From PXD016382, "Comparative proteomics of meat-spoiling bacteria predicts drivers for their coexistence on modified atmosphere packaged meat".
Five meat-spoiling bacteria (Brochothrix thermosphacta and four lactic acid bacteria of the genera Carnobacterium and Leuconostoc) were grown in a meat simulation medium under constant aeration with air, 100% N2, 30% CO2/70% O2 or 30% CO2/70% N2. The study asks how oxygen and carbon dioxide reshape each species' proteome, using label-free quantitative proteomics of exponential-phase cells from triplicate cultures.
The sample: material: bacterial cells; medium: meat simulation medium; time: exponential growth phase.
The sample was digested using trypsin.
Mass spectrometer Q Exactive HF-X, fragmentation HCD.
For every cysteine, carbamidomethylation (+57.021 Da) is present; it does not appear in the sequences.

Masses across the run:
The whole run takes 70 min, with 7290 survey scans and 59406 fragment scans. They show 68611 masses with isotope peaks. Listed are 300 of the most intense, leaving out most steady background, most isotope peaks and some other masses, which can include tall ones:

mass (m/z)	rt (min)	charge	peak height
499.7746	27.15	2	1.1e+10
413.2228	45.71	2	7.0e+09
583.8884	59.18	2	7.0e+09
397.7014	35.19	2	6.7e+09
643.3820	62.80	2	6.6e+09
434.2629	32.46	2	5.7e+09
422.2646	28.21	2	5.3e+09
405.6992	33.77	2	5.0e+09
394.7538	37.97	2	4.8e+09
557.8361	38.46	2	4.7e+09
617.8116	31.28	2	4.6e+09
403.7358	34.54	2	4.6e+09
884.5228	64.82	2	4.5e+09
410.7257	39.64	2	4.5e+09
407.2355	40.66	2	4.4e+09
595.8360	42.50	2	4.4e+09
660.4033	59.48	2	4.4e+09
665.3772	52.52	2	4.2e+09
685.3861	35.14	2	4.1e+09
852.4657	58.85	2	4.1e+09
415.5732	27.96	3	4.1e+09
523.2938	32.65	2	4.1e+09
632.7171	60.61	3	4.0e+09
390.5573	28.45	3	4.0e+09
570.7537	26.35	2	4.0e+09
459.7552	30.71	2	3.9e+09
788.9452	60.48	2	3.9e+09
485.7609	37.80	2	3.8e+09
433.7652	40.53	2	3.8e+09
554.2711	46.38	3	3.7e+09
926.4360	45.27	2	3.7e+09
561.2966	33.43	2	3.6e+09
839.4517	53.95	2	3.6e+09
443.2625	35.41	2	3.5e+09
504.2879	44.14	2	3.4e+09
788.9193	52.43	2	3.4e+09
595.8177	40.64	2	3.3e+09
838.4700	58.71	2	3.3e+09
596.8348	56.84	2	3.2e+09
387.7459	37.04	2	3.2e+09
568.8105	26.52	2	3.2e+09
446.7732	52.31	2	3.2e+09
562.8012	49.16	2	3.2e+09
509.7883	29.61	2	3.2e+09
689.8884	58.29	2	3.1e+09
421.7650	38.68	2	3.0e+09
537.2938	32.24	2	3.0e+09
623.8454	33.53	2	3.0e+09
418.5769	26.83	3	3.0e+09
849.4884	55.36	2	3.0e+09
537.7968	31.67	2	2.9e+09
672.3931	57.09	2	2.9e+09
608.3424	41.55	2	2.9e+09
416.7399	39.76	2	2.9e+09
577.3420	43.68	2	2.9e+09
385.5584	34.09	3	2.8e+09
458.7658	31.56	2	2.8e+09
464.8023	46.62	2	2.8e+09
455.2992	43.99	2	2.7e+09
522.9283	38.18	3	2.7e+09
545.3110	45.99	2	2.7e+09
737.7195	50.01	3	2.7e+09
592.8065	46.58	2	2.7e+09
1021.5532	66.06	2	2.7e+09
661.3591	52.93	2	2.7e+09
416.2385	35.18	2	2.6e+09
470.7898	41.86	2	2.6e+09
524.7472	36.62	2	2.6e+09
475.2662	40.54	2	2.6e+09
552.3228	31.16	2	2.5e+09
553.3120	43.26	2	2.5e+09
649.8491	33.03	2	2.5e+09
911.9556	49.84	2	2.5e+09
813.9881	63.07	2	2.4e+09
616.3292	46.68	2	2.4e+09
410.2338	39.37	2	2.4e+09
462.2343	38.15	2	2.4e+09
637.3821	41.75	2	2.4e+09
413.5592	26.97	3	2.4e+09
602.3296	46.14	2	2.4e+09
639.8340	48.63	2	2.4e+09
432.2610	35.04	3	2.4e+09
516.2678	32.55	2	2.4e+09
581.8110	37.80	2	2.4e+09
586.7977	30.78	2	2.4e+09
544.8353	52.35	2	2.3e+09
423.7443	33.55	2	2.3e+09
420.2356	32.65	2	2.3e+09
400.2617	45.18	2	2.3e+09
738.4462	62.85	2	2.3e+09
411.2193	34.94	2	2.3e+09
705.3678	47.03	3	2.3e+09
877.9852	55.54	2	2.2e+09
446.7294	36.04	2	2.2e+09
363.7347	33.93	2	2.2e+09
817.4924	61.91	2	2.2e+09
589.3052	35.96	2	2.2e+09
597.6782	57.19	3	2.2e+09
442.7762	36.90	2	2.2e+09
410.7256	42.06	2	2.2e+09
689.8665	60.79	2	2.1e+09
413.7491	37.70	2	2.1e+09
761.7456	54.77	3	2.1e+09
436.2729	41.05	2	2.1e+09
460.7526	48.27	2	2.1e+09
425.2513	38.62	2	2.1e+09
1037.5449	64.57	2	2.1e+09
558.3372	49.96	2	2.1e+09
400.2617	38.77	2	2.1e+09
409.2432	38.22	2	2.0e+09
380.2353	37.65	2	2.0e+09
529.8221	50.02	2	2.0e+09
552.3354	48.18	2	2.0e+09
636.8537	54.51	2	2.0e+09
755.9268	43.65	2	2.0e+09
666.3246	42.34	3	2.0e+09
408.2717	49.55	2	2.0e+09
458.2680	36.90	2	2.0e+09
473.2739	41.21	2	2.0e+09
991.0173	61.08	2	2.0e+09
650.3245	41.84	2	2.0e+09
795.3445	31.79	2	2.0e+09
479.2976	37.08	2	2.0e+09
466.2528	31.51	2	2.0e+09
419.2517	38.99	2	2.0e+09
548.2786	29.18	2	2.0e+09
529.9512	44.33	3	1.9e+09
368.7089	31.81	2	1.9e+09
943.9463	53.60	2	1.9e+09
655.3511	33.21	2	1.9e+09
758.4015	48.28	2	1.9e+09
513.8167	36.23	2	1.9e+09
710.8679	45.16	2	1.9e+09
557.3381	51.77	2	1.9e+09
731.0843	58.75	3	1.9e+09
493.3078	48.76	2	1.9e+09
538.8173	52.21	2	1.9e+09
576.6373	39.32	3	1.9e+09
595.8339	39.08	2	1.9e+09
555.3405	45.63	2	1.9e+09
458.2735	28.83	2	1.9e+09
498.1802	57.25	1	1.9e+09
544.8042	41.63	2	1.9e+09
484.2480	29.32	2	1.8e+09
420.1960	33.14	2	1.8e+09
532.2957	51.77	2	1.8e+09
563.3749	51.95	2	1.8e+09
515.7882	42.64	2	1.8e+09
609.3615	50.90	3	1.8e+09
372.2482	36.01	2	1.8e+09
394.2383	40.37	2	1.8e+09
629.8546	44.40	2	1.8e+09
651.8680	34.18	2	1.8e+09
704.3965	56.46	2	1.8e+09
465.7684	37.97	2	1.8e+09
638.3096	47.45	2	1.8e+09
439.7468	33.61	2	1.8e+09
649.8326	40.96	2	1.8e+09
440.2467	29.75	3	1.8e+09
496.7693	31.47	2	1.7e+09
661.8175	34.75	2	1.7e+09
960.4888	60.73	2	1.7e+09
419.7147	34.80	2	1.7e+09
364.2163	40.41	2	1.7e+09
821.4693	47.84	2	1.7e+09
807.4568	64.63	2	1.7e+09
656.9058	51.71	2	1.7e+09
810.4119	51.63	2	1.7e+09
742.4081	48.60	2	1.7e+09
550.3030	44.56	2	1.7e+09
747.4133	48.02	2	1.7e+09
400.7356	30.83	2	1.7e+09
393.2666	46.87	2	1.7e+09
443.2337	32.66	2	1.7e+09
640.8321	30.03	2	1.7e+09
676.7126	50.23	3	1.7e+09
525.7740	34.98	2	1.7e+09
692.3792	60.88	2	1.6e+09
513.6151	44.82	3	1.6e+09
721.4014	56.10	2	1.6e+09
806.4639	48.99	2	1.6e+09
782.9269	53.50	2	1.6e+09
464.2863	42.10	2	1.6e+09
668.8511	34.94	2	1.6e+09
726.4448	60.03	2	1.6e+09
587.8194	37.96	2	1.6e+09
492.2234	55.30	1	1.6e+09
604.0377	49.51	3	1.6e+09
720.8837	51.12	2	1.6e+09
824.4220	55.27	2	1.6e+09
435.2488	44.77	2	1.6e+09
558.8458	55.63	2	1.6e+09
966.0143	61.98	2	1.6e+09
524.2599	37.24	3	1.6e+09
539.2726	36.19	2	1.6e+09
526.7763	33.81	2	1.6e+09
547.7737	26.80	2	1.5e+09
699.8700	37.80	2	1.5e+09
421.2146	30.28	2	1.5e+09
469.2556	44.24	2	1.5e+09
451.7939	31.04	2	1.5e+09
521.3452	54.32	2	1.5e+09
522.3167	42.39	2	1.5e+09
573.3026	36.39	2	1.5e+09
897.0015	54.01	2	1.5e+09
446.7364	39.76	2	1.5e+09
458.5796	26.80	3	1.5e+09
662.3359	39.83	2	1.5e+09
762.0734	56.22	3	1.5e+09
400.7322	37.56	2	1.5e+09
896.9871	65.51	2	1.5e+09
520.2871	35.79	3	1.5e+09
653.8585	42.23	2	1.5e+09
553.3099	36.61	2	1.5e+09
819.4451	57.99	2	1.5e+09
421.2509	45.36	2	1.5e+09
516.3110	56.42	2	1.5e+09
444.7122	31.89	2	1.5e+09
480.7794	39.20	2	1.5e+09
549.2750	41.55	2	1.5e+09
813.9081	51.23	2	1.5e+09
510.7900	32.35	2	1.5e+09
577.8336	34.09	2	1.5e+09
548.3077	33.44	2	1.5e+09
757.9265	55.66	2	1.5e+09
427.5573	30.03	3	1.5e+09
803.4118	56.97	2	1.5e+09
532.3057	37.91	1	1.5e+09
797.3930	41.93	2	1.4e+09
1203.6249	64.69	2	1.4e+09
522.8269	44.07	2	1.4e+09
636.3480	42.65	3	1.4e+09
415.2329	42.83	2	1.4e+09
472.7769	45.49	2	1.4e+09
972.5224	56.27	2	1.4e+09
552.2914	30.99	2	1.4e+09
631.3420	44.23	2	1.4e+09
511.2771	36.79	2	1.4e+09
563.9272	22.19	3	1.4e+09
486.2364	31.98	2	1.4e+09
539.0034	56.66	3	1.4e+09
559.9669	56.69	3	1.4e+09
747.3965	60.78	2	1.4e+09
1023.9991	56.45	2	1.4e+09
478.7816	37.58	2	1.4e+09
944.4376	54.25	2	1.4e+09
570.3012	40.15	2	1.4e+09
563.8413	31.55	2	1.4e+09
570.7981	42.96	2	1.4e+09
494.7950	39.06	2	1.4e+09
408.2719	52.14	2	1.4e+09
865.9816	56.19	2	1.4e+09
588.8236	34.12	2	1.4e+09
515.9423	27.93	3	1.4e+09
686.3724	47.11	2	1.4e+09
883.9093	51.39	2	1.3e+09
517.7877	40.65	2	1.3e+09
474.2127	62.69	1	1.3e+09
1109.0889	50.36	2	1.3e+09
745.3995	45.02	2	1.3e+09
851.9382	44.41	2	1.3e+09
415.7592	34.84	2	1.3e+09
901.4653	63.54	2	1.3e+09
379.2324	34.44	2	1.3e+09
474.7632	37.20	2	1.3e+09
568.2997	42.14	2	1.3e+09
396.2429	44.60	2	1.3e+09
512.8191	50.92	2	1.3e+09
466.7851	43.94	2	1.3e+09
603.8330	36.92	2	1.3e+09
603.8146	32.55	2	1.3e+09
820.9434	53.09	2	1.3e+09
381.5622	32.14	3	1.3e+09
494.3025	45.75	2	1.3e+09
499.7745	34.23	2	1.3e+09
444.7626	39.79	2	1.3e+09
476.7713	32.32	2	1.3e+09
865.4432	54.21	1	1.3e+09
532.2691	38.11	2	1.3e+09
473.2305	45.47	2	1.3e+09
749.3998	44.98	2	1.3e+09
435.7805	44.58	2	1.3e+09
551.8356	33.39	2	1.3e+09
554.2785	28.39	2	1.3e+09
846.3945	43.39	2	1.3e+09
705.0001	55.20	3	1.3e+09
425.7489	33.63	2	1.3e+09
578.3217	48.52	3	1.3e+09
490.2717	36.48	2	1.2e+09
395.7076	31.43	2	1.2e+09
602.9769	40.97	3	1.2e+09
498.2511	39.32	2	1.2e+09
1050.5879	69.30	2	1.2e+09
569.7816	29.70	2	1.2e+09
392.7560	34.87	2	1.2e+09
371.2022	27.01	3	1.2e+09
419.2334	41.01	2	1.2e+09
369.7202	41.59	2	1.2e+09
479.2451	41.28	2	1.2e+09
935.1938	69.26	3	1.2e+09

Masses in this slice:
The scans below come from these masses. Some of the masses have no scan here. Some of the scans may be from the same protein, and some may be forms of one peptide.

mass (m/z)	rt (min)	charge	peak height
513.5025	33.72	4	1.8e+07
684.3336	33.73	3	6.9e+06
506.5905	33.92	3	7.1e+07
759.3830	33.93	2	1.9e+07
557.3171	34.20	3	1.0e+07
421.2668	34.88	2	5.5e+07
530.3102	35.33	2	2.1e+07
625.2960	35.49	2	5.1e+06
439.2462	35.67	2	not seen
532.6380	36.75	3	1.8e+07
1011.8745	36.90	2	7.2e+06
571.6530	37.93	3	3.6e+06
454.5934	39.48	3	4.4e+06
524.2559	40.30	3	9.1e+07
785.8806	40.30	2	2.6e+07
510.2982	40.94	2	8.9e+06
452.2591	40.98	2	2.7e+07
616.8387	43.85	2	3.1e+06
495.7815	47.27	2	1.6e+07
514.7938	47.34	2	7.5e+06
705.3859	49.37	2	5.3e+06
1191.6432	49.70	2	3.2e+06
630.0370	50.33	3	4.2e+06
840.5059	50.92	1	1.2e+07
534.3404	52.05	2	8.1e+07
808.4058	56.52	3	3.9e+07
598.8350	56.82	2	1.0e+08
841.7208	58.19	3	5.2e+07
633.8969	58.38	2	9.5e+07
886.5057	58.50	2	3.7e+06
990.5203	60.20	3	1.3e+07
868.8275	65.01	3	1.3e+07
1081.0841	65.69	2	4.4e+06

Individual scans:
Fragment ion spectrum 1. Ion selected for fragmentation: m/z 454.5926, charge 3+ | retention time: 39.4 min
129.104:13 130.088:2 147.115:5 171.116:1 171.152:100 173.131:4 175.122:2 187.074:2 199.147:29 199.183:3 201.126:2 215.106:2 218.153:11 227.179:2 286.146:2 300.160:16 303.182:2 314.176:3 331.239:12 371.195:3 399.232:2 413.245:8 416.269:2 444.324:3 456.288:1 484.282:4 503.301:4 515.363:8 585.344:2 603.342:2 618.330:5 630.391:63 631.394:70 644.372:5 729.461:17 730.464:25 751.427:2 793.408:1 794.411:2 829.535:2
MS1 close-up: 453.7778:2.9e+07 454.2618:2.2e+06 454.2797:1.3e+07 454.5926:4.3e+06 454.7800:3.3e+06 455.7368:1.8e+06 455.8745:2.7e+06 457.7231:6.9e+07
Likeliest peptide: no peptide assigned

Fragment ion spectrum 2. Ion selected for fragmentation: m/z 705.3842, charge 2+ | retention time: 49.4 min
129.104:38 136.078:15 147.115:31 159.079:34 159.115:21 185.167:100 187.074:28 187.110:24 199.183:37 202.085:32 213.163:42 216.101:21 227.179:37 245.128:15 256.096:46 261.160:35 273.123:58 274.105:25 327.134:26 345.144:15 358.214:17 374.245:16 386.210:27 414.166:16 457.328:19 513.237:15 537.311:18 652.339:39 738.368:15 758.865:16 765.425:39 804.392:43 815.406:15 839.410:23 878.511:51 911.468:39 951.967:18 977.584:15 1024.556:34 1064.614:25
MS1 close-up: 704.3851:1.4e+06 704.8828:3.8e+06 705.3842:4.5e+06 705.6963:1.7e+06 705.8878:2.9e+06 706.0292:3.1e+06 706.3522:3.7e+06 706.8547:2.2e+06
Likeliest peptide: SGGAIINFSTSVTR
Estimated confidence: probable, 90%
Protein: 3-ketoacyl-ACP reductase (BTBSAS_20121, A0A1D2LYM8)
Fragment assignments:
| m/z | ion |
|---|---|
| 202.09 | b3 |
| 245.13 | a4 |
| 273.12 | b4 |
| 358.21 | y3-NH3 |
| 386.21 | b5 |
| 911.47 | y8 |
| 1024.56 | y9 |

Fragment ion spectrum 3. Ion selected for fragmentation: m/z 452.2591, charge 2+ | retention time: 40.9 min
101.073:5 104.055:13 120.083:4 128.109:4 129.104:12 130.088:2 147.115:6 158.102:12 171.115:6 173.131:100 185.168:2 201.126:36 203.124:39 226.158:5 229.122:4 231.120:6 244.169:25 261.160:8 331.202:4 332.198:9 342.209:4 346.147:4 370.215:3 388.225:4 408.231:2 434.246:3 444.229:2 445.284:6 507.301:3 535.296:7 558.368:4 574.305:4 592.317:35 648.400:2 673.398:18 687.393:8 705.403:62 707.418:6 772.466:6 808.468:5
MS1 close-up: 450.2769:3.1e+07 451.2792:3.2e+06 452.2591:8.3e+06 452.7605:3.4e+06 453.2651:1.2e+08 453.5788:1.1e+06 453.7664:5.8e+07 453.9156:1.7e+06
Likeliest peptide: MVDIIANK
Estimated confidence: confident, 99%
Protein: Pyrimidine-nucleoside phosphorylase (pdp, A0A2X0QIN5)
Fragment assignments:
| m/z | ion |
|---|---|
| 104.06 | imm M |
| 129.10 | y1-H2O |
| 130.09 | y1-NH3 |
| 147.12 | y1 |
| 203.12 | a2 |
| 231.12 | b2 |
| 261.16 | y2 |
| 332.20 | y3 |
| 342.21 | DII internal |
| 346.15 | b3 |
| 445.28 | y4 |
| 558.37 | y5 |
| 673.40 | y6 |
| 772.47 | y7 |

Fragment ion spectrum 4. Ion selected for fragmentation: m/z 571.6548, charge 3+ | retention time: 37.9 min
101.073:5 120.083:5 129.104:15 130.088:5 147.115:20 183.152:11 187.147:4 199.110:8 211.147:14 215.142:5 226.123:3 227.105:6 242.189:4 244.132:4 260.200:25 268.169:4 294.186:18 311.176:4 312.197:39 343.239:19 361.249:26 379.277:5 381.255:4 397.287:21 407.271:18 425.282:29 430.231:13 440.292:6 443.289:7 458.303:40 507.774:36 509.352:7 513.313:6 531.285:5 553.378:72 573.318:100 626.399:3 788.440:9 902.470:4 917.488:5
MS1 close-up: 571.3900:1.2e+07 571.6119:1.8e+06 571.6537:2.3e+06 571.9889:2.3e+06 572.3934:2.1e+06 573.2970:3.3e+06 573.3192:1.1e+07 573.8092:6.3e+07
Likeliest peptide: DKVAVIGQSGNLTPADK
Estimated confidence: probable, 90%
Protein: Pyrimidine-nucleoside phosphorylase (pdp, A0A2X0QIN5)
Fragment assignments:
| m/z | ion |
|---|---|
| 101.07 | imm Q |
| 129.10 | y1-H2O |
| 130.09 | y1-NH3 |
| 147.12 | y1 |
| 199.11 | b4-NH3²⁺ |
| 226.12 | b2-H2O |
| 227.11 | b2-NH3 |
| 244.13 | b2 |
| 513.31 | b5 |
| 531.29 | y5 |
| 626.40 | b6 |
| 902.47 | y9 |

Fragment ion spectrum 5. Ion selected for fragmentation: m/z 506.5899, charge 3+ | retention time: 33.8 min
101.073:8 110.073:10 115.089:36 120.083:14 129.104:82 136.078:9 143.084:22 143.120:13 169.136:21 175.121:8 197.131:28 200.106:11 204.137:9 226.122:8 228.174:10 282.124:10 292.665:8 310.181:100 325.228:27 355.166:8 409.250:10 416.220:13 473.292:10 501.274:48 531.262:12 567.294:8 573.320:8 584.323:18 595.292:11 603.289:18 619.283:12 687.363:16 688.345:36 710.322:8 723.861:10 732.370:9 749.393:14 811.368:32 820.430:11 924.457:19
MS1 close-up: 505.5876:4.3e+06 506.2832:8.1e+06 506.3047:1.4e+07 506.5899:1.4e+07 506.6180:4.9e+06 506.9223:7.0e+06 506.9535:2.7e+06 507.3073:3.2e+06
Likeliest peptide: AAGIGSHITDEQYR
Estimated confidence: confident, 99%
Protein: Alanine dehydrogenase (ald, A0A1D2KR64)
Fragment assignments:
| m/z | ion |
|---|---|
| 101.07 | imm Q |
| 110.07 | imm H |
| 115.09 | a2 |
| 136.08 | imm Y |
| 143.08 | b2 |
| 175.12 | y1 |
| 200.11 | b3 |
| 282.12 | GSH internal |
| 531.26 | y8²⁺ |
| 595.29 | y4 |
| 603.29 | y10²⁺ |
| 688.35 | y12²⁺ |
| 710.32 | y5 |
| 723.86 | y13²⁺ |
| 811.37 | y6 |
| 924.46 | y7 |
Probably co-isolated: KAQQQLATFPQEK, 3+, precursor 506.28. Ions: y4 501.27, b5 584.32, y6 749.39, y7 820.43

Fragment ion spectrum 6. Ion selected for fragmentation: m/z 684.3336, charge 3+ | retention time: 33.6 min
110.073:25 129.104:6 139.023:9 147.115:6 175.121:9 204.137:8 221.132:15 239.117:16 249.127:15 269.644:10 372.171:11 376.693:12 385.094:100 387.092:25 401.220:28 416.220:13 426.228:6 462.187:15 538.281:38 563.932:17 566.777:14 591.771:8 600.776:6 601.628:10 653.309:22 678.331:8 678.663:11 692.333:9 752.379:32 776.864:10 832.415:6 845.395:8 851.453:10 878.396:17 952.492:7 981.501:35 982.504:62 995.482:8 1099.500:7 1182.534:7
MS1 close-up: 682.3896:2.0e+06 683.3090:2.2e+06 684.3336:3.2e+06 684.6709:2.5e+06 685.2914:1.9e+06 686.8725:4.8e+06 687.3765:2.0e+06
Likeliest peptide: TFLHNQGGDETVVDHPER
Estimated confidence: confident, 99%
Protein: Pyrimidine-nucleoside phosphorylase (pdp, A0A2X0QIN5)
Fragment assignments:
| m/z | ion |
|---|---|
| 110.07 | imm H |
| 175.12 | y1 |
| 221.13 | a2 |
| 249.13 | b2 |
| 269.64 | y4²⁺ |
| 376.69 | y6²⁺ |
| 401.22 | y3 |
| 426.23 | y7²⁺ |
| 538.28 | y4 |
| 563.93 | y15³⁺ |
| 591.77 | b11-H2O²⁺ |
| 600.78 | b11²⁺ |
| 601.63 | y16³⁺ |
| 653.31 | y5 |
| 678.33 | prec-H2O³⁺ |
| 678.66 | prec-NH3³⁺ |
| 752.38 | y6 |
| 776.86 | y14²⁺ |
| 845.40 | y15²⁺ |
| 851.45 | y7 |
| 952.49 | y8 |
| 1099.50 | b10 |
| 1182.53 | b11-H2O |

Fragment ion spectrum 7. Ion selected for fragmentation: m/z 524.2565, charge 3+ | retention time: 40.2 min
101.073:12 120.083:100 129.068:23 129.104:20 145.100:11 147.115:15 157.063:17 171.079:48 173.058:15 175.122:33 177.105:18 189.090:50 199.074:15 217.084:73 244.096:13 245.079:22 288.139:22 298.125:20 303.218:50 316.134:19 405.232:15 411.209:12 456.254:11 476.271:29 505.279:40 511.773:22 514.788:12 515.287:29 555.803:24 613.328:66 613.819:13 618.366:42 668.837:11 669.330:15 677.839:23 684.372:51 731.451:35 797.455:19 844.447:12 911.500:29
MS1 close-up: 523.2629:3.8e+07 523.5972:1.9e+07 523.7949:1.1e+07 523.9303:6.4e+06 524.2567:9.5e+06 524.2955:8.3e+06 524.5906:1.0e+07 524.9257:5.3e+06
Likeliest peptide: TDEDAQNLAHAMVR
Estimated confidence: confident, 99%
Protein: Pyrimidine-nucleoside phosphorylase (pdp, A0A2X0QIN5)
Fragment assignments:
| m/z | ion |
|---|---|
| 101.07 | imm Q |
| 175.12 | y1 |
| 189.09 | a2 |
| 199.07 | b2-H2O |
| 217.08 | b2 |
| 245.08 | DE internal |
| 405.23 | y3 |
| 456.25 | y8²⁺ |
| 476.27 | y4 |
| 511.77 | y9-NH3²⁺ |
| 555.80 | y10²⁺ |
| 613.33 | y5 |
| 668.84 | y12-H2O²⁺ |
| 669.33 | y12-NH3²⁺ |
| 677.84 | y12²⁺ |
| 684.37 | y6 |
| 797.46 | y7 |
| 911.50 | y8 |

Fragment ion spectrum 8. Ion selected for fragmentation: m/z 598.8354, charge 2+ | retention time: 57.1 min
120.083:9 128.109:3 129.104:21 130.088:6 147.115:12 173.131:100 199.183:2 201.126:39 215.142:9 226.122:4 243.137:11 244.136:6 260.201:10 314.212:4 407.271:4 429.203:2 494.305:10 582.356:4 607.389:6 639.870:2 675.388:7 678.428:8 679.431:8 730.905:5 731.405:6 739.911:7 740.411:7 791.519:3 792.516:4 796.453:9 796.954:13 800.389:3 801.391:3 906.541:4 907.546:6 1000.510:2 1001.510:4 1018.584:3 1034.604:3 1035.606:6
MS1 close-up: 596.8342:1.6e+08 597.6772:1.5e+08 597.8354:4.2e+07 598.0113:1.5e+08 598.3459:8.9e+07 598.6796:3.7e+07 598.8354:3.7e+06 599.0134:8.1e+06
Likeliest peptide: unidentified

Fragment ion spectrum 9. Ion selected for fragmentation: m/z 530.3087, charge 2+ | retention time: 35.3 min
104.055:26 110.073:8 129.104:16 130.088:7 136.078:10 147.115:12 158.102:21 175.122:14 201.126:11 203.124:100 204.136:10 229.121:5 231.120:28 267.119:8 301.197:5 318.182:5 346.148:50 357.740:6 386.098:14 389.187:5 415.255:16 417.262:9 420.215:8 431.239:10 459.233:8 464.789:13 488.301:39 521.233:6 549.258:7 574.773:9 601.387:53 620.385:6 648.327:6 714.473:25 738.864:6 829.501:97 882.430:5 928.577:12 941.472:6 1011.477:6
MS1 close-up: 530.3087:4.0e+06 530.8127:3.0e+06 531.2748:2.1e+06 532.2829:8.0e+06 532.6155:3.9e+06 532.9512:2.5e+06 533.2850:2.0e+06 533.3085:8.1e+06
Relative to scan 3, the neutral mass is about 156.10 Da heavier. Recurring here: scan 3's b2 and b3. Moved by the same mass: that scan's y2 to 417.26 (y3 here), y3 to 488.30 (y4 here), y4 to 601.39 (y5 here), y5 to 714.47 (y6 here), y6 to 829.50 (y7 here).
Likeliest peptide: MVDIIANKR
Estimated confidence: confident, 99%
Protein: Pyrimidine-nucleoside phosphorylase (pdp, A0A2X0QIN5)
Fragment assignments:
| m/z | ion |
|---|---|
| 104.06 | imm M |
| 175.12 | y1 |
| 201.13 | DI-CO internal |
| 203.12 | a2 |
| 229.12 | DI internal |
| 231.12 | b2 |
| 301.20 | y5²⁺ |
| 346.15 | b3 |
| 357.74 | y6²⁺ |
| 415.26 | y7²⁺ |
| 417.26 | y3 |
| 431.24 | a4 |
| 459.23 | b4 |
| 464.79 | y8²⁺ |
| 488.30 | y4 |
| 601.39 | y5 |
| 714.47 | y6 |
| 829.50 | y7 |
| 928.58 | y8 |
Probably co-isolated: INTLHEAYVESEGK, 3+, precursor 530.61. Ions: y1 147.12, y2 204.14, y4 420.22, y5 549.26, y6 648.33, y8 882.43, y9 1011.48

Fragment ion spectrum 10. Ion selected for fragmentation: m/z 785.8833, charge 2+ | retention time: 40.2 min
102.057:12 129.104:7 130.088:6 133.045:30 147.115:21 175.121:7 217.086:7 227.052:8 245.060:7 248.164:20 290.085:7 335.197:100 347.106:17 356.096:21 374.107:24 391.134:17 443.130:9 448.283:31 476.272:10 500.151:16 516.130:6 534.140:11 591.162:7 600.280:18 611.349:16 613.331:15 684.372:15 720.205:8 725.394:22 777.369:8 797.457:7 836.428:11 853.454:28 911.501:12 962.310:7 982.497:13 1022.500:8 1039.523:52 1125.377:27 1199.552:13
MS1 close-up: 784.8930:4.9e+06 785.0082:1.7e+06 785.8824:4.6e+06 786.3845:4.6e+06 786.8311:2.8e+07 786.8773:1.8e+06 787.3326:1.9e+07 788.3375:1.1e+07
Same neutral mass as scan 7, at another charge and at about the same time. Recurring here: scan 7's b2, y1, y4, y5, y6, y7 and y8.
Likeliest peptide: TDEDAQNLAHAMVR
Estimated confidence: probable, 90%
Protein: Pyrimidine-nucleoside phosphorylase (pdp, A0A2X0QIN5)
Fragment assignments:
| m/z | ion |
|---|---|
| 102.06 | imm E |
| 175.12 | y1 |
| 217.09 | b2 |
| 476.27 | y4 |
| 613.33 | y5 |
| 684.37 | y6 |
| 777.37 | prec-NH3²⁺ |
| 797.46 | y7 |
| 911.50 | y8 |

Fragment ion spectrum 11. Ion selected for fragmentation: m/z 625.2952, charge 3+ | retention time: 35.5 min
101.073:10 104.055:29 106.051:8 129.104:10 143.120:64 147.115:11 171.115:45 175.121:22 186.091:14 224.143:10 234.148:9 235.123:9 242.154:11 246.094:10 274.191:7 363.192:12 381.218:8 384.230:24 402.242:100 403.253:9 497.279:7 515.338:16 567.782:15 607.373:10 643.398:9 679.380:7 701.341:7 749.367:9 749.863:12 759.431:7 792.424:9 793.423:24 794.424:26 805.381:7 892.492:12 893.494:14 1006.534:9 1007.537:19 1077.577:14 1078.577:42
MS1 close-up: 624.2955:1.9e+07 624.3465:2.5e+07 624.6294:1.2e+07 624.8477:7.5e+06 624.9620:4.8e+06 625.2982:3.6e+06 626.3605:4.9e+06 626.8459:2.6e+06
Likeliest peptide: no reliable match

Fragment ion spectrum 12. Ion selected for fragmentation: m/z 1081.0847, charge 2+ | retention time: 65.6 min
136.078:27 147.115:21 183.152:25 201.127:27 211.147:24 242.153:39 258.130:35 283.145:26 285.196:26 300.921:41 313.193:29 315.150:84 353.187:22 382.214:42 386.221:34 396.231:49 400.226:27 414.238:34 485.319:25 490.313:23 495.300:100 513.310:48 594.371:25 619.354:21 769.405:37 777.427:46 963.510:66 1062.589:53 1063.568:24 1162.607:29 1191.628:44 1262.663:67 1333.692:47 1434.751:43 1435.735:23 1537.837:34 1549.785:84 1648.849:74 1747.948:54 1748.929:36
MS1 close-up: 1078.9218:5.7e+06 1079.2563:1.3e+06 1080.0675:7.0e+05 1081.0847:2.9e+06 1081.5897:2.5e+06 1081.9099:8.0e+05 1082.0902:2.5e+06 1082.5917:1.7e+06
Likeliest peptide: LAGATVVDTAAEVWSAEMVIK
Estimated confidence: confident, 99%
Protein: Alanine dehydrogenase (ald, A0A1D2KR64)
Fragment assignments:
| m/z | ion |
|---|---|
| 147.12 | y1 |
| 201.13 | TV internal |
| 242.15 | b3 |
| 285.20 | a4 |
| 313.19 | b4 |
| 396.23 | b5-H2O |
| 414.24 | b5 |
| 490.31 | y4 |
| 495.30 | b6-H2O |
| 513.31 | b6 |
| 594.37 | b7-H2O |
| 619.35 | y5 |
| 777.43 | y7 |
| 963.51 | y8 |
| 1062.59 | y9 |
| 1191.63 | y10 |
| 1262.66 | y11 |
| 1333.69 | y12 |
| 1434.75 | y13 |
| 1549.79 | y14 |
| 1648.85 | y15 |

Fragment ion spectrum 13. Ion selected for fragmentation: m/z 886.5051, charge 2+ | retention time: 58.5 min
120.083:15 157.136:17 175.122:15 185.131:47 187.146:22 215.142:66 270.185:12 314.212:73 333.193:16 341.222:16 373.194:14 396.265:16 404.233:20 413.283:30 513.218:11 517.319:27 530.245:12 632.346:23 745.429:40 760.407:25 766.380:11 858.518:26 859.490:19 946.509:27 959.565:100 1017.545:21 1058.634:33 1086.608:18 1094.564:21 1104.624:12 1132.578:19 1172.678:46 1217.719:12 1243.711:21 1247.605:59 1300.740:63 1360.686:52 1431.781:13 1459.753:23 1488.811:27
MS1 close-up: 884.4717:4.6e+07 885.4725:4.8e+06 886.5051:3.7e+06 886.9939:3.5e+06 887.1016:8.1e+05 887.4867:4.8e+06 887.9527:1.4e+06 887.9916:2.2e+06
Likeliest peptide: IAVGMGANVTILDISAAR
Estimated confidence: confident, 99%
Protein: Alanine dehydrogenase (ald, A0A1D2KR64)
Fragment assignments:
| m/z | ion |
|---|---|
| 157.14 | a2 |
| 175.12 | y1 |
| 185.13 | b2 |
| 341.22 | b4 |
| 404.23 | y4 |
| 517.32 | y5 |
| 632.35 | y6 |
| 745.43 | y7 |
| 858.52 | y8 |
| 959.57 | y9 |
| 1058.63 | y10 |
| 1172.68 | y11 |
| 1243.71 | y12 |
| 1300.74 | y13 |
| 1431.78 | y14 |
| 1488.81 | y15 |
Probably co-isolated: TLVVIDDASVNAEISAR, 2+, precursor 886.99. Ions: b2 215.14, b3 314.21, y3 333.19, b4 413.28, y7 760.41, y9 946.51, y10 1017.55, y11 1132.58, y12 1247.61, y13 1360.69, y14 1459.75

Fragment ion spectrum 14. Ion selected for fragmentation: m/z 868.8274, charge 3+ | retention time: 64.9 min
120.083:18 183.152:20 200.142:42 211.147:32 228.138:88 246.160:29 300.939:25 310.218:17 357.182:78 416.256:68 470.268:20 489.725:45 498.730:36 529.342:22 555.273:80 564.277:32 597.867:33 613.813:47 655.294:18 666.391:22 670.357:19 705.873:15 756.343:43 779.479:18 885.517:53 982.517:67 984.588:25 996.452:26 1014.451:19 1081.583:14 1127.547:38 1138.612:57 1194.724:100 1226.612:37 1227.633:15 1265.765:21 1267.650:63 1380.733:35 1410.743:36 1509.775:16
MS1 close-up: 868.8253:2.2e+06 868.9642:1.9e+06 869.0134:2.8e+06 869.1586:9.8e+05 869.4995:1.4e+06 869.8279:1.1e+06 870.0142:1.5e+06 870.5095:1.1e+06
Likeliest peptide: HSTGGVGDTTTLVLAPLVGALDIPTAK
Estimated confidence: probable, 90%
Protein: Pyrimidine-nucleoside phosphorylase (pdp, A0A2X0QIN5)
Fragment assignments:
| m/z | ion |
|---|---|
| 183.15 | PL-CO internal |
| 200.14 | y2-H2O |
| 211.15 | PL internal |
| 228.14 | VGA internal |
| 310.22 | PLV internal |
| 357.18 | GALD internal |
| 416.26 | y4 |
| 498.73 | b11-H2O²⁺ |
| 529.34 | y5 |
| 555.27 | b12-H2O²⁺ |
| 564.28 | b12²⁺ |
| 597.87 | y12²⁺ |
| 613.81 | b13²⁺ |
| 670.36 | b14²⁺ |
| 705.87 | b15²⁺ |
| 885.52 | y9 |
| 984.59 | y10 |
| 996.45 | b11-H2O |
| 1127.55 | b12 |
| 1194.72 | y12 |
| 1226.61 | b13 |
| 1265.77 | y13 |
| 1410.74 | b15 |

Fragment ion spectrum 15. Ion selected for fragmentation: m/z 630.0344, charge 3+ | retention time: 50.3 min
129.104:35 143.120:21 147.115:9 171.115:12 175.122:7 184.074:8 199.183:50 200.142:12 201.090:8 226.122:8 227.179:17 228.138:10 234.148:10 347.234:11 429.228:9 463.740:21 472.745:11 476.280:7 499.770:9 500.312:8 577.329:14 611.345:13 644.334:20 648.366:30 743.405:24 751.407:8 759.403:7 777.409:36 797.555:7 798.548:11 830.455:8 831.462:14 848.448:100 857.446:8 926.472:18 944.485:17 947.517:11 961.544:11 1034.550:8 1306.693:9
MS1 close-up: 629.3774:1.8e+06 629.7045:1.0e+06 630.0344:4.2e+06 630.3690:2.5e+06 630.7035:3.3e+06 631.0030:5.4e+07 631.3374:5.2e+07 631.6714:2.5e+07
Likeliest peptide: LIINKPTM[+15.9949]PIEFTLNK
Estimated confidence: probable, 85%
Next best: LIINKPTM[+15.9949]IPEFTLNK [unlikely, 5%]
Protein: DUF4318 domain-containing protein (CNY62_05375, A0A1D2LP85)
Fragment assignments for the first candidate:
| m/z | ion |
|---|---|
| 129.10 | y1-H2O |
| 147.12 | y1 |
| 199.18 | a2 |
| 227.18 | b2 |
| 751.41 | y6 |
| 831.46 | y14²⁺ |
| 961.54 | y8 |
| 1306.69 | y11 |

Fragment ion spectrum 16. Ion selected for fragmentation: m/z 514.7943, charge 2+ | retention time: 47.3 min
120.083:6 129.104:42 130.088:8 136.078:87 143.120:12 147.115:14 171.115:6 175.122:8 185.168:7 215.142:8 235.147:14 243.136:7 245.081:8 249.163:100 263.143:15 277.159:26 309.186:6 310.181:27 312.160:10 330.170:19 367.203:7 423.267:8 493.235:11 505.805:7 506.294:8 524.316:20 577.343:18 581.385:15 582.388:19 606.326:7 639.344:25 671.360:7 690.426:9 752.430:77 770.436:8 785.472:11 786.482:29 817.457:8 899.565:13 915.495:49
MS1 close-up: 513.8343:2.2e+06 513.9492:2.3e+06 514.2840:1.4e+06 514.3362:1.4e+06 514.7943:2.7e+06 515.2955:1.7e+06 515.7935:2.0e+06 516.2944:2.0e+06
Likeliest peptide: IYIDTLYK
Estimated confidence: confident, 99%
Protein: N-acetyltransferase (CNY62_03080, A0A1D2LWG5)
Fragment assignments:
| m/z | ion |
|---|---|
| 129.10 | y1-H2O |
| 130.09 | y1-NH3 |
| 136.08 | imm Y |
| 147.12 | y1 |
| 215.14 | TL internal |
| 249.16 | a2 |
| 277.16 | b2 |
| 310.18 | y2 |
| 312.16 | IDT-H2O internal |
| 330.17 | IDT internal |
| 423.27 | y3 |
| 493.24 | YIDT internal |
| 524.32 | y4 |
| 606.33 | b5 |
| 639.34 | y5 |
| 752.43 | y6 |
| 915.50 | y7 |

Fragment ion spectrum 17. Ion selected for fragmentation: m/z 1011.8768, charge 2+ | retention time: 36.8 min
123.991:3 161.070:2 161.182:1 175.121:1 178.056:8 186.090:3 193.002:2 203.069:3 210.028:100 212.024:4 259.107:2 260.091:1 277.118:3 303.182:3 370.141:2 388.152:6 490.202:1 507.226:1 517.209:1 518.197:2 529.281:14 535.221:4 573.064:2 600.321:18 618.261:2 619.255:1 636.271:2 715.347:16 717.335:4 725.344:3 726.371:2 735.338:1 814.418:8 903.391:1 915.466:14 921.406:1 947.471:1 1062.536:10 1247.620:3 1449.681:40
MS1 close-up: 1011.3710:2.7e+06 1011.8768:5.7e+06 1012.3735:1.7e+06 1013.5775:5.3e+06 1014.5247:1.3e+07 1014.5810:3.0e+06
Likeliest peptide: unknown

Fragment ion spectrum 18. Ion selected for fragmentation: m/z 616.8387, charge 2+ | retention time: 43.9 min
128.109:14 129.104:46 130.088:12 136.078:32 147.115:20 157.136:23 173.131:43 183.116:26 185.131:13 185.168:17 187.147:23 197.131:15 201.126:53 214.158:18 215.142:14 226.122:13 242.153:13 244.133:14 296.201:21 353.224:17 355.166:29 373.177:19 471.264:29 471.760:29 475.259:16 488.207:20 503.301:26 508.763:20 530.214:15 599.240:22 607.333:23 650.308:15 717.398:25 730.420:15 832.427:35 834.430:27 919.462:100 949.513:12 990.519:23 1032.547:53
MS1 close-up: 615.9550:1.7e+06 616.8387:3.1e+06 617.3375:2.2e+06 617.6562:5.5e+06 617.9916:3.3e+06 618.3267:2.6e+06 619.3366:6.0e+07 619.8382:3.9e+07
Likeliest peptide: VTLSDVDSLQR
Estimated confidence: confident, 99%
Protein: N-acetyltransferase (CNY62_03080, A0A1D2LWG5)
Fragment assignments:
| m/z | ion |
|---|---|
| 173.13 | a2 |
| 183.12 | b2-H2O |
| 201.13 | b2 |
| 296.20 | b3-H2O |
| 503.30 | y4 |
| 717.40 | y6 |
| 832.43 | y7 |
| 919.46 | y8 |
| 1032.55 | y9 |

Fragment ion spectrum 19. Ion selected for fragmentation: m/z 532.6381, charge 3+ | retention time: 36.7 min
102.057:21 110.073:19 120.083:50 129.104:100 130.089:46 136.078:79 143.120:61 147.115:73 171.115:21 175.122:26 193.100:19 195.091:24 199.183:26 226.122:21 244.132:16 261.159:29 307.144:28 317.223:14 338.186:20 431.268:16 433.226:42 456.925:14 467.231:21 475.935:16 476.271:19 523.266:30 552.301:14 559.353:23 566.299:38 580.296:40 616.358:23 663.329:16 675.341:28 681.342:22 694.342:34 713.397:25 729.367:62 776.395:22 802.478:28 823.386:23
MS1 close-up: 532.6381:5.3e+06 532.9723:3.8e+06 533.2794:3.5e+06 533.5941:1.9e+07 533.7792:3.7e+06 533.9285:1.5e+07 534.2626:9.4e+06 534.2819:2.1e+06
Likeliest peptide: GLGHTGGTIDKLEAVK
Estimated confidence: confident, 99%
Protein: Pyrimidine-nucleoside phosphorylase (pdp, A0A2X0QIN5)
Fragment assignments:
| m/z | ion |
|---|---|
| 102.06 | imm E |
| 110.07 | imm H |
| 129.10 | y1-H2O |
| 130.09 | y1-NH3 |
| 143.12 | a2 |
| 147.12 | y1 |
| 171.12 | b2 |
| 317.22 | y3 |
| 456.93 | y13³⁺ |
| 475.94 | y14³⁺ |
| 476.27 | y14³⁺ 13C |
| 523.27 | b6 |
| 552.30 | a7 |
| 559.35 | y5 |
| 580.30 | b7 |
| 616.36 | y12²⁺ |
| 663.33 | b8-H2O |
| 681.34 | b8 |
| 713.40 | y14²⁺ |
| 802.48 | y7 |
Probably co-isolated: REFFNETDEAVNK, 3+, precursor 533.59. Ions: y2 261.16, y4 431.27, b3 433.23, y6 675.34, b5 694.34, y7 776.40, b6 823.39

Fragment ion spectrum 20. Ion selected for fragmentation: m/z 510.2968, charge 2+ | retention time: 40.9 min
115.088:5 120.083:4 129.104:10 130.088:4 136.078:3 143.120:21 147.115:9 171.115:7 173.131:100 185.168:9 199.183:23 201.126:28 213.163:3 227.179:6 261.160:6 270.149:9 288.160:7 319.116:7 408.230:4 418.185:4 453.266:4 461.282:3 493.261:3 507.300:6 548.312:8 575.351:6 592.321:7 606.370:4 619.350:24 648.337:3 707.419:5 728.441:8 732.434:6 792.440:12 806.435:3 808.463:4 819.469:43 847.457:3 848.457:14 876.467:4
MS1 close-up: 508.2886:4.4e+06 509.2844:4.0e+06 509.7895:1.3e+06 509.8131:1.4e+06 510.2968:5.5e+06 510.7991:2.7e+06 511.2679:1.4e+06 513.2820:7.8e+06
Likeliest peptide: SISIASSLNK
Estimated confidence: confident, 99%
Protein: N-acetyltransferase (CNY62_03080, A0A1D2LWG5)
Fragment assignments:
| m/z | ion |
|---|---|
| 129.10 | y1-H2O |
| 130.09 | y1-NH3 |
| 147.12 | y1 |
| 173.13 | a2 |
| 201.13 | b2 |
| 261.16 | y2 |
| 270.15 | b3-H2O |
| 288.16 | b3 |
| 461.28 | y4 |
| 548.31 | y5 |
| 619.35 | y6 |
| 732.43 | y7 |
| 819.47 | y8 |

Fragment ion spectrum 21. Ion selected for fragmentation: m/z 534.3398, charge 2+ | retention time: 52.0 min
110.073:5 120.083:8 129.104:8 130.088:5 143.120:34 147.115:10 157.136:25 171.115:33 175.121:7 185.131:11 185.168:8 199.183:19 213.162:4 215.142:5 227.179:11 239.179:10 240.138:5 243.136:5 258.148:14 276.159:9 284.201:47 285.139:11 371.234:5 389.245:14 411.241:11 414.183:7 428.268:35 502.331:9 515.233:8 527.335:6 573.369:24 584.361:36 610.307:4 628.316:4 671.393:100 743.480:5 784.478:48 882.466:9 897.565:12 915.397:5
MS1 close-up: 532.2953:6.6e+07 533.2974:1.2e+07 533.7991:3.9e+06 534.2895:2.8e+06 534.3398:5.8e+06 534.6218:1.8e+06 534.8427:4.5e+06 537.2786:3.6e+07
Likeliest peptide: GILLSGVPGVR
Estimated confidence: confident, 99%
Protein: Alanine dehydrogenase (ald, A0A1D2KR64)
Fragment assignments:
| m/z | ion |
|---|---|
| 143.12 | a2 |
| 171.12 | b2 |
| 175.12 | y1 |
| 199.18 | IL-CO internal |
| 227.18 | IL internal |
| 240.14 | LSG-H2O internal |
| 258.15 | LSG internal |
| 284.20 | b3 |
| 371.23 | LLSG internal |
| 411.24 | y4-NH3 |
| 428.27 | y4 |
| 527.34 | y5 |
| 584.36 | y6 |
| 671.39 | y7 |
| 784.48 | y8 |
| 897.57 | y9 |
Probably co-isolated: FHETLNDGLAILEK, 3+, precursor 533.96. Ions: y1 147.12, y2 276.16, b2 285.14, y3 389.25, b3 414.18, y4 502.33, b4 515.23, y5 573.37, b5 628.32, y7 743.48

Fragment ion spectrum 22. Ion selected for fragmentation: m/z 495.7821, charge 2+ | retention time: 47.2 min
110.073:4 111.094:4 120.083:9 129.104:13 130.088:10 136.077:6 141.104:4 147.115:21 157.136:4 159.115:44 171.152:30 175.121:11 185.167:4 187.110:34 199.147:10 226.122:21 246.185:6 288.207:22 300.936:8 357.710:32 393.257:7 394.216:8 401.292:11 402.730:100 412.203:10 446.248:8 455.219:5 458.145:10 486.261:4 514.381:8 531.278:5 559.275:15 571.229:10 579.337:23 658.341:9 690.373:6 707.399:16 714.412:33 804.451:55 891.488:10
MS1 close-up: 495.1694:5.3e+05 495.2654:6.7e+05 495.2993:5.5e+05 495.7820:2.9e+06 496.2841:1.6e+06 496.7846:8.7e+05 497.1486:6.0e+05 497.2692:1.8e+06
Likeliest peptide: no peptide assigned

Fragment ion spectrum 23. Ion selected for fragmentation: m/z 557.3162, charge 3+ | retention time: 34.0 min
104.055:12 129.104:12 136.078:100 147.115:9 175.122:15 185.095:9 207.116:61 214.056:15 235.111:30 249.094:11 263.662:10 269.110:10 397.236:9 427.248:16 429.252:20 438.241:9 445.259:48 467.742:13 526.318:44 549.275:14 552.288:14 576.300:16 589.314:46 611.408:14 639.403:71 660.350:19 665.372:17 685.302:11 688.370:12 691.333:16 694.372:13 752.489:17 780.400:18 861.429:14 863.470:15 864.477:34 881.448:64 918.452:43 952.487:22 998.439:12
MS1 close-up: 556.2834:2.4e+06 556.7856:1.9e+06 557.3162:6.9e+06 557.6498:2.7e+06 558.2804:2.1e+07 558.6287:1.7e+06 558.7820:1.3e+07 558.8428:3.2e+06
Likeliest peptide: RGNVVIIGGGSAGTNAAR
Estimated confidence: probable, 90%
Protein: Alanine dehydrogenase (ald, A0A1D2KR64)
Fragment assignments:
| m/z | ion |
|---|---|
| 175.12 | y1 |
| 263.66 | b5²⁺ |
| 427.25 | b4 |
| 526.32 | b5 |
| 589.31 | y6 |
| 611.41 | a6 |
| 639.40 | b6 |
| 660.35 | y7 |
| 752.49 | b7 |
| 861.43 | y10 |
| 918.45 | y11 |

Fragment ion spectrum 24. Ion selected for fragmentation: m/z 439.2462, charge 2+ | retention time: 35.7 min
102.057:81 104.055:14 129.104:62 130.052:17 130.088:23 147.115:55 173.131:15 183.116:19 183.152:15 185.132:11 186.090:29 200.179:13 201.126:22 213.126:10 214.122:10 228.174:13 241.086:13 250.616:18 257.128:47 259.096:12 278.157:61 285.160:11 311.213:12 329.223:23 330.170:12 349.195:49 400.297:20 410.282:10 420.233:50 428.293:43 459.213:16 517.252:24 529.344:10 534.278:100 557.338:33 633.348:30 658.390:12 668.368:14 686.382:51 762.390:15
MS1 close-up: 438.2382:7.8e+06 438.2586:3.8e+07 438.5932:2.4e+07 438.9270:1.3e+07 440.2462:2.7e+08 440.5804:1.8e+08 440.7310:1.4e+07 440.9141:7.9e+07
Likeliest peptide: no confident match

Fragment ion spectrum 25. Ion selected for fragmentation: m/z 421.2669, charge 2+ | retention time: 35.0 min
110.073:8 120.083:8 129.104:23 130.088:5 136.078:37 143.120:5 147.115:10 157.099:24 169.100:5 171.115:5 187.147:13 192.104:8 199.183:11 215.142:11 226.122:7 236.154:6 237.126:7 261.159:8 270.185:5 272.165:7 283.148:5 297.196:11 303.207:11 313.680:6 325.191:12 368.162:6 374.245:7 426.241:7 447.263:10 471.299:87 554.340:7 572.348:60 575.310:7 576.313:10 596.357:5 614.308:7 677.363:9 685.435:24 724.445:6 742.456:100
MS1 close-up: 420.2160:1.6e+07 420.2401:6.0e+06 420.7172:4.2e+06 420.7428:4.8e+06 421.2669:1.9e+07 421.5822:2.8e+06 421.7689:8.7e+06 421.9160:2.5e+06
Likeliest peptide: VGITPAGVK
Estimated confidence: confident, 99%
Protein: Alanine dehydrogenase (ald, A0A1D2KR64)
Fragment assignments:
| m/z | ion |
|---|---|
| 129.10 | a2 |
| 130.09 | y1-NH3 |
| 143.12 | GI-CO internal |
| 147.12 | y1 |
| 157.10 | b2 |
| 169.10 | PA internal |
| 171.12 | GI internal |
| 187.15 | IT-CO internal |
| 215.14 | IT internal |
| 226.12 | PAG internal |
| 236.15 | y5²⁺ |
| 270.19 | b3 |
| 272.17 | GIT internal |
| 303.21 | y3 |
| 325.19 | PAGV internal |
| 374.25 | y4 |
| 471.30 | y5 |
| 554.34 | y6-H2O |
| 572.35 | y6 |
| 685.44 | y7 |
| 724.45 | y8-H2O |
| 742.46 | y8 |

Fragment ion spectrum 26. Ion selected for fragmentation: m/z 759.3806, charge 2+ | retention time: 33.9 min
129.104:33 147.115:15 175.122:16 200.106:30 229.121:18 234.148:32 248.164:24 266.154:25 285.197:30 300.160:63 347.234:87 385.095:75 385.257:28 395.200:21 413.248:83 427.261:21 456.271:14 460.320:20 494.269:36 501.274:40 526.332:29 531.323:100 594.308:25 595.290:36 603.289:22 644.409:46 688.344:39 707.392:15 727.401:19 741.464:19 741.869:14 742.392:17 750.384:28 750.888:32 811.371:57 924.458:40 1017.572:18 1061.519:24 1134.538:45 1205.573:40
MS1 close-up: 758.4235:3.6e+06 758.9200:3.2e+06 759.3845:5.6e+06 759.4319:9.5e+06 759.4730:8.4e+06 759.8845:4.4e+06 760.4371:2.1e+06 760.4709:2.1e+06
Same neutral mass as scan 5, at another charge and at about the same time. Recurring here: that scan's b3, y1, y4, y6, y7, y10²⁺ and y12²⁺.
Likeliest peptide: AAGIGSHITDEQYR
Estimated confidence: confident, 99%
Protein: Alanine dehydrogenase (ald, A0A1D2KR64)
Fragment assignments:
| m/z | ion |
|---|---|
| 175.12 | y1 |
| 200.11 | b3 |
| 594.31 | b7 |
| 595.29 | y4 |
| 603.29 | y10²⁺ |
| 688.34 | y12²⁺ |
| 707.39 | b8 |
| 750.38 | prec-H2O²⁺ |
| 750.89 | prec-H2O²⁺ 13C |
| 811.37 | y6 |
| 924.46 | y7 |
| 1061.52 | y8 |
| 1205.57 | y10 |

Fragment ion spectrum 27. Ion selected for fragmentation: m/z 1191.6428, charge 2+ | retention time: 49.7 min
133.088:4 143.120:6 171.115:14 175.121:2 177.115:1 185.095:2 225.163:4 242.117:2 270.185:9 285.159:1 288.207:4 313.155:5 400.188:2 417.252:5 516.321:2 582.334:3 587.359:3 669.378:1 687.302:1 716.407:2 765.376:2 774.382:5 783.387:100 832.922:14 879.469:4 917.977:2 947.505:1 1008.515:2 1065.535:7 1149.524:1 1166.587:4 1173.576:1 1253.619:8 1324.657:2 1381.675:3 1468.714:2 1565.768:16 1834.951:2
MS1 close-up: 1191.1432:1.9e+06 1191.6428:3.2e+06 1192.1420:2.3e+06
Likeliest peptide: no confident match

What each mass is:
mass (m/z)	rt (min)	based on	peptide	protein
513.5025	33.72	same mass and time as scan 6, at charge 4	TFLHNQGGDETVVDHPER	pdp
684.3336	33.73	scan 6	TFLHNQGGDETVVDHPER	pdp
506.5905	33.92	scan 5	AAGIGSHITDEQYR	ald
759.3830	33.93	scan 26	AAGIGSHITDEQYR	ald
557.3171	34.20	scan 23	RGNVVIIGGGSAGTNAAR	ald
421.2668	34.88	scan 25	VGITPAGVK	ald
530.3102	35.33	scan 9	MVDIIANKR	pdp
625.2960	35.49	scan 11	unknown	-
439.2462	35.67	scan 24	unknown	-
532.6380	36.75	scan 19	GLGHTGGTIDKLEAVK	pdp
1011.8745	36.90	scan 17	unknown	-
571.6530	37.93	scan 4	DKVAVIGQSGNLTPADK	pdp
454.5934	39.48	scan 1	unknown	-
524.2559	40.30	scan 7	TDEDAQNLAHAMVR	pdp
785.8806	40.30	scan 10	TDEDAQNLAHAMVR	pdp
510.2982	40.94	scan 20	SISIASSLNK	N-acetyltransferase (A0A1D2LWG5)
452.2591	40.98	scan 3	MVDIIANK	pdp
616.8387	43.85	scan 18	VTLSDVDSLQR	N-acetyltransferase (A0A1D2LWG5)
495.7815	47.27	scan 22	unknown	-
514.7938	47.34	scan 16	IYIDTLYK	N-acetyltransferase (A0A1D2LWG5)
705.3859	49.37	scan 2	SGGAIINFSTSVTR	3-ketoacyl-ACP reductase (A0A1D2LYM8)
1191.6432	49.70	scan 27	unknown	-
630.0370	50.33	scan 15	LIINKPTM[+15.9949]PIEFTLNK	DUF4318 domain-containing protein (A0A1D2LP85)
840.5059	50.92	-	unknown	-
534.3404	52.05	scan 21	GILLSGVPGVR	ald
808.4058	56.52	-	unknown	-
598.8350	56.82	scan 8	unknown	-
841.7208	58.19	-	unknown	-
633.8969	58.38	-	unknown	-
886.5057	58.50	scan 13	IAVGMGANVTILDISAAR	ald
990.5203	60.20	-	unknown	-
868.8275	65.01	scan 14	HSTGGVGDTTTLVLAPLVGALDIPTAK	pdp
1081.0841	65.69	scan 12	LAGATVVDTAAEVWSAEMVIK	ald

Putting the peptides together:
- Scans 3, 4, 6, 7, 9, 10, 14 and 19: 7 peptides of Pyrimidine-nucleoside phosphorylase (pdp, A0A2X0QIN5). These scans cover residues 3-11, 82-108, 113-128, 146-162, 210-223 and 311-328 of its 433 residues.
- Scans 5, 12, 13, 21, 23, 25 and 26: 6 peptides of Alanine dehydrogenase (ald, A0A1D2KR64). These scans cover residues 16-24, 38-72 and 156-202 of its 371 residues.
- Scans 16, 18 and 20: 3 peptides of N-acetyltransferase (CNY62_03080, A0A1D2LWG5). These scans cover residues 7-17, 95-102 and 114-123 of its 172 residues.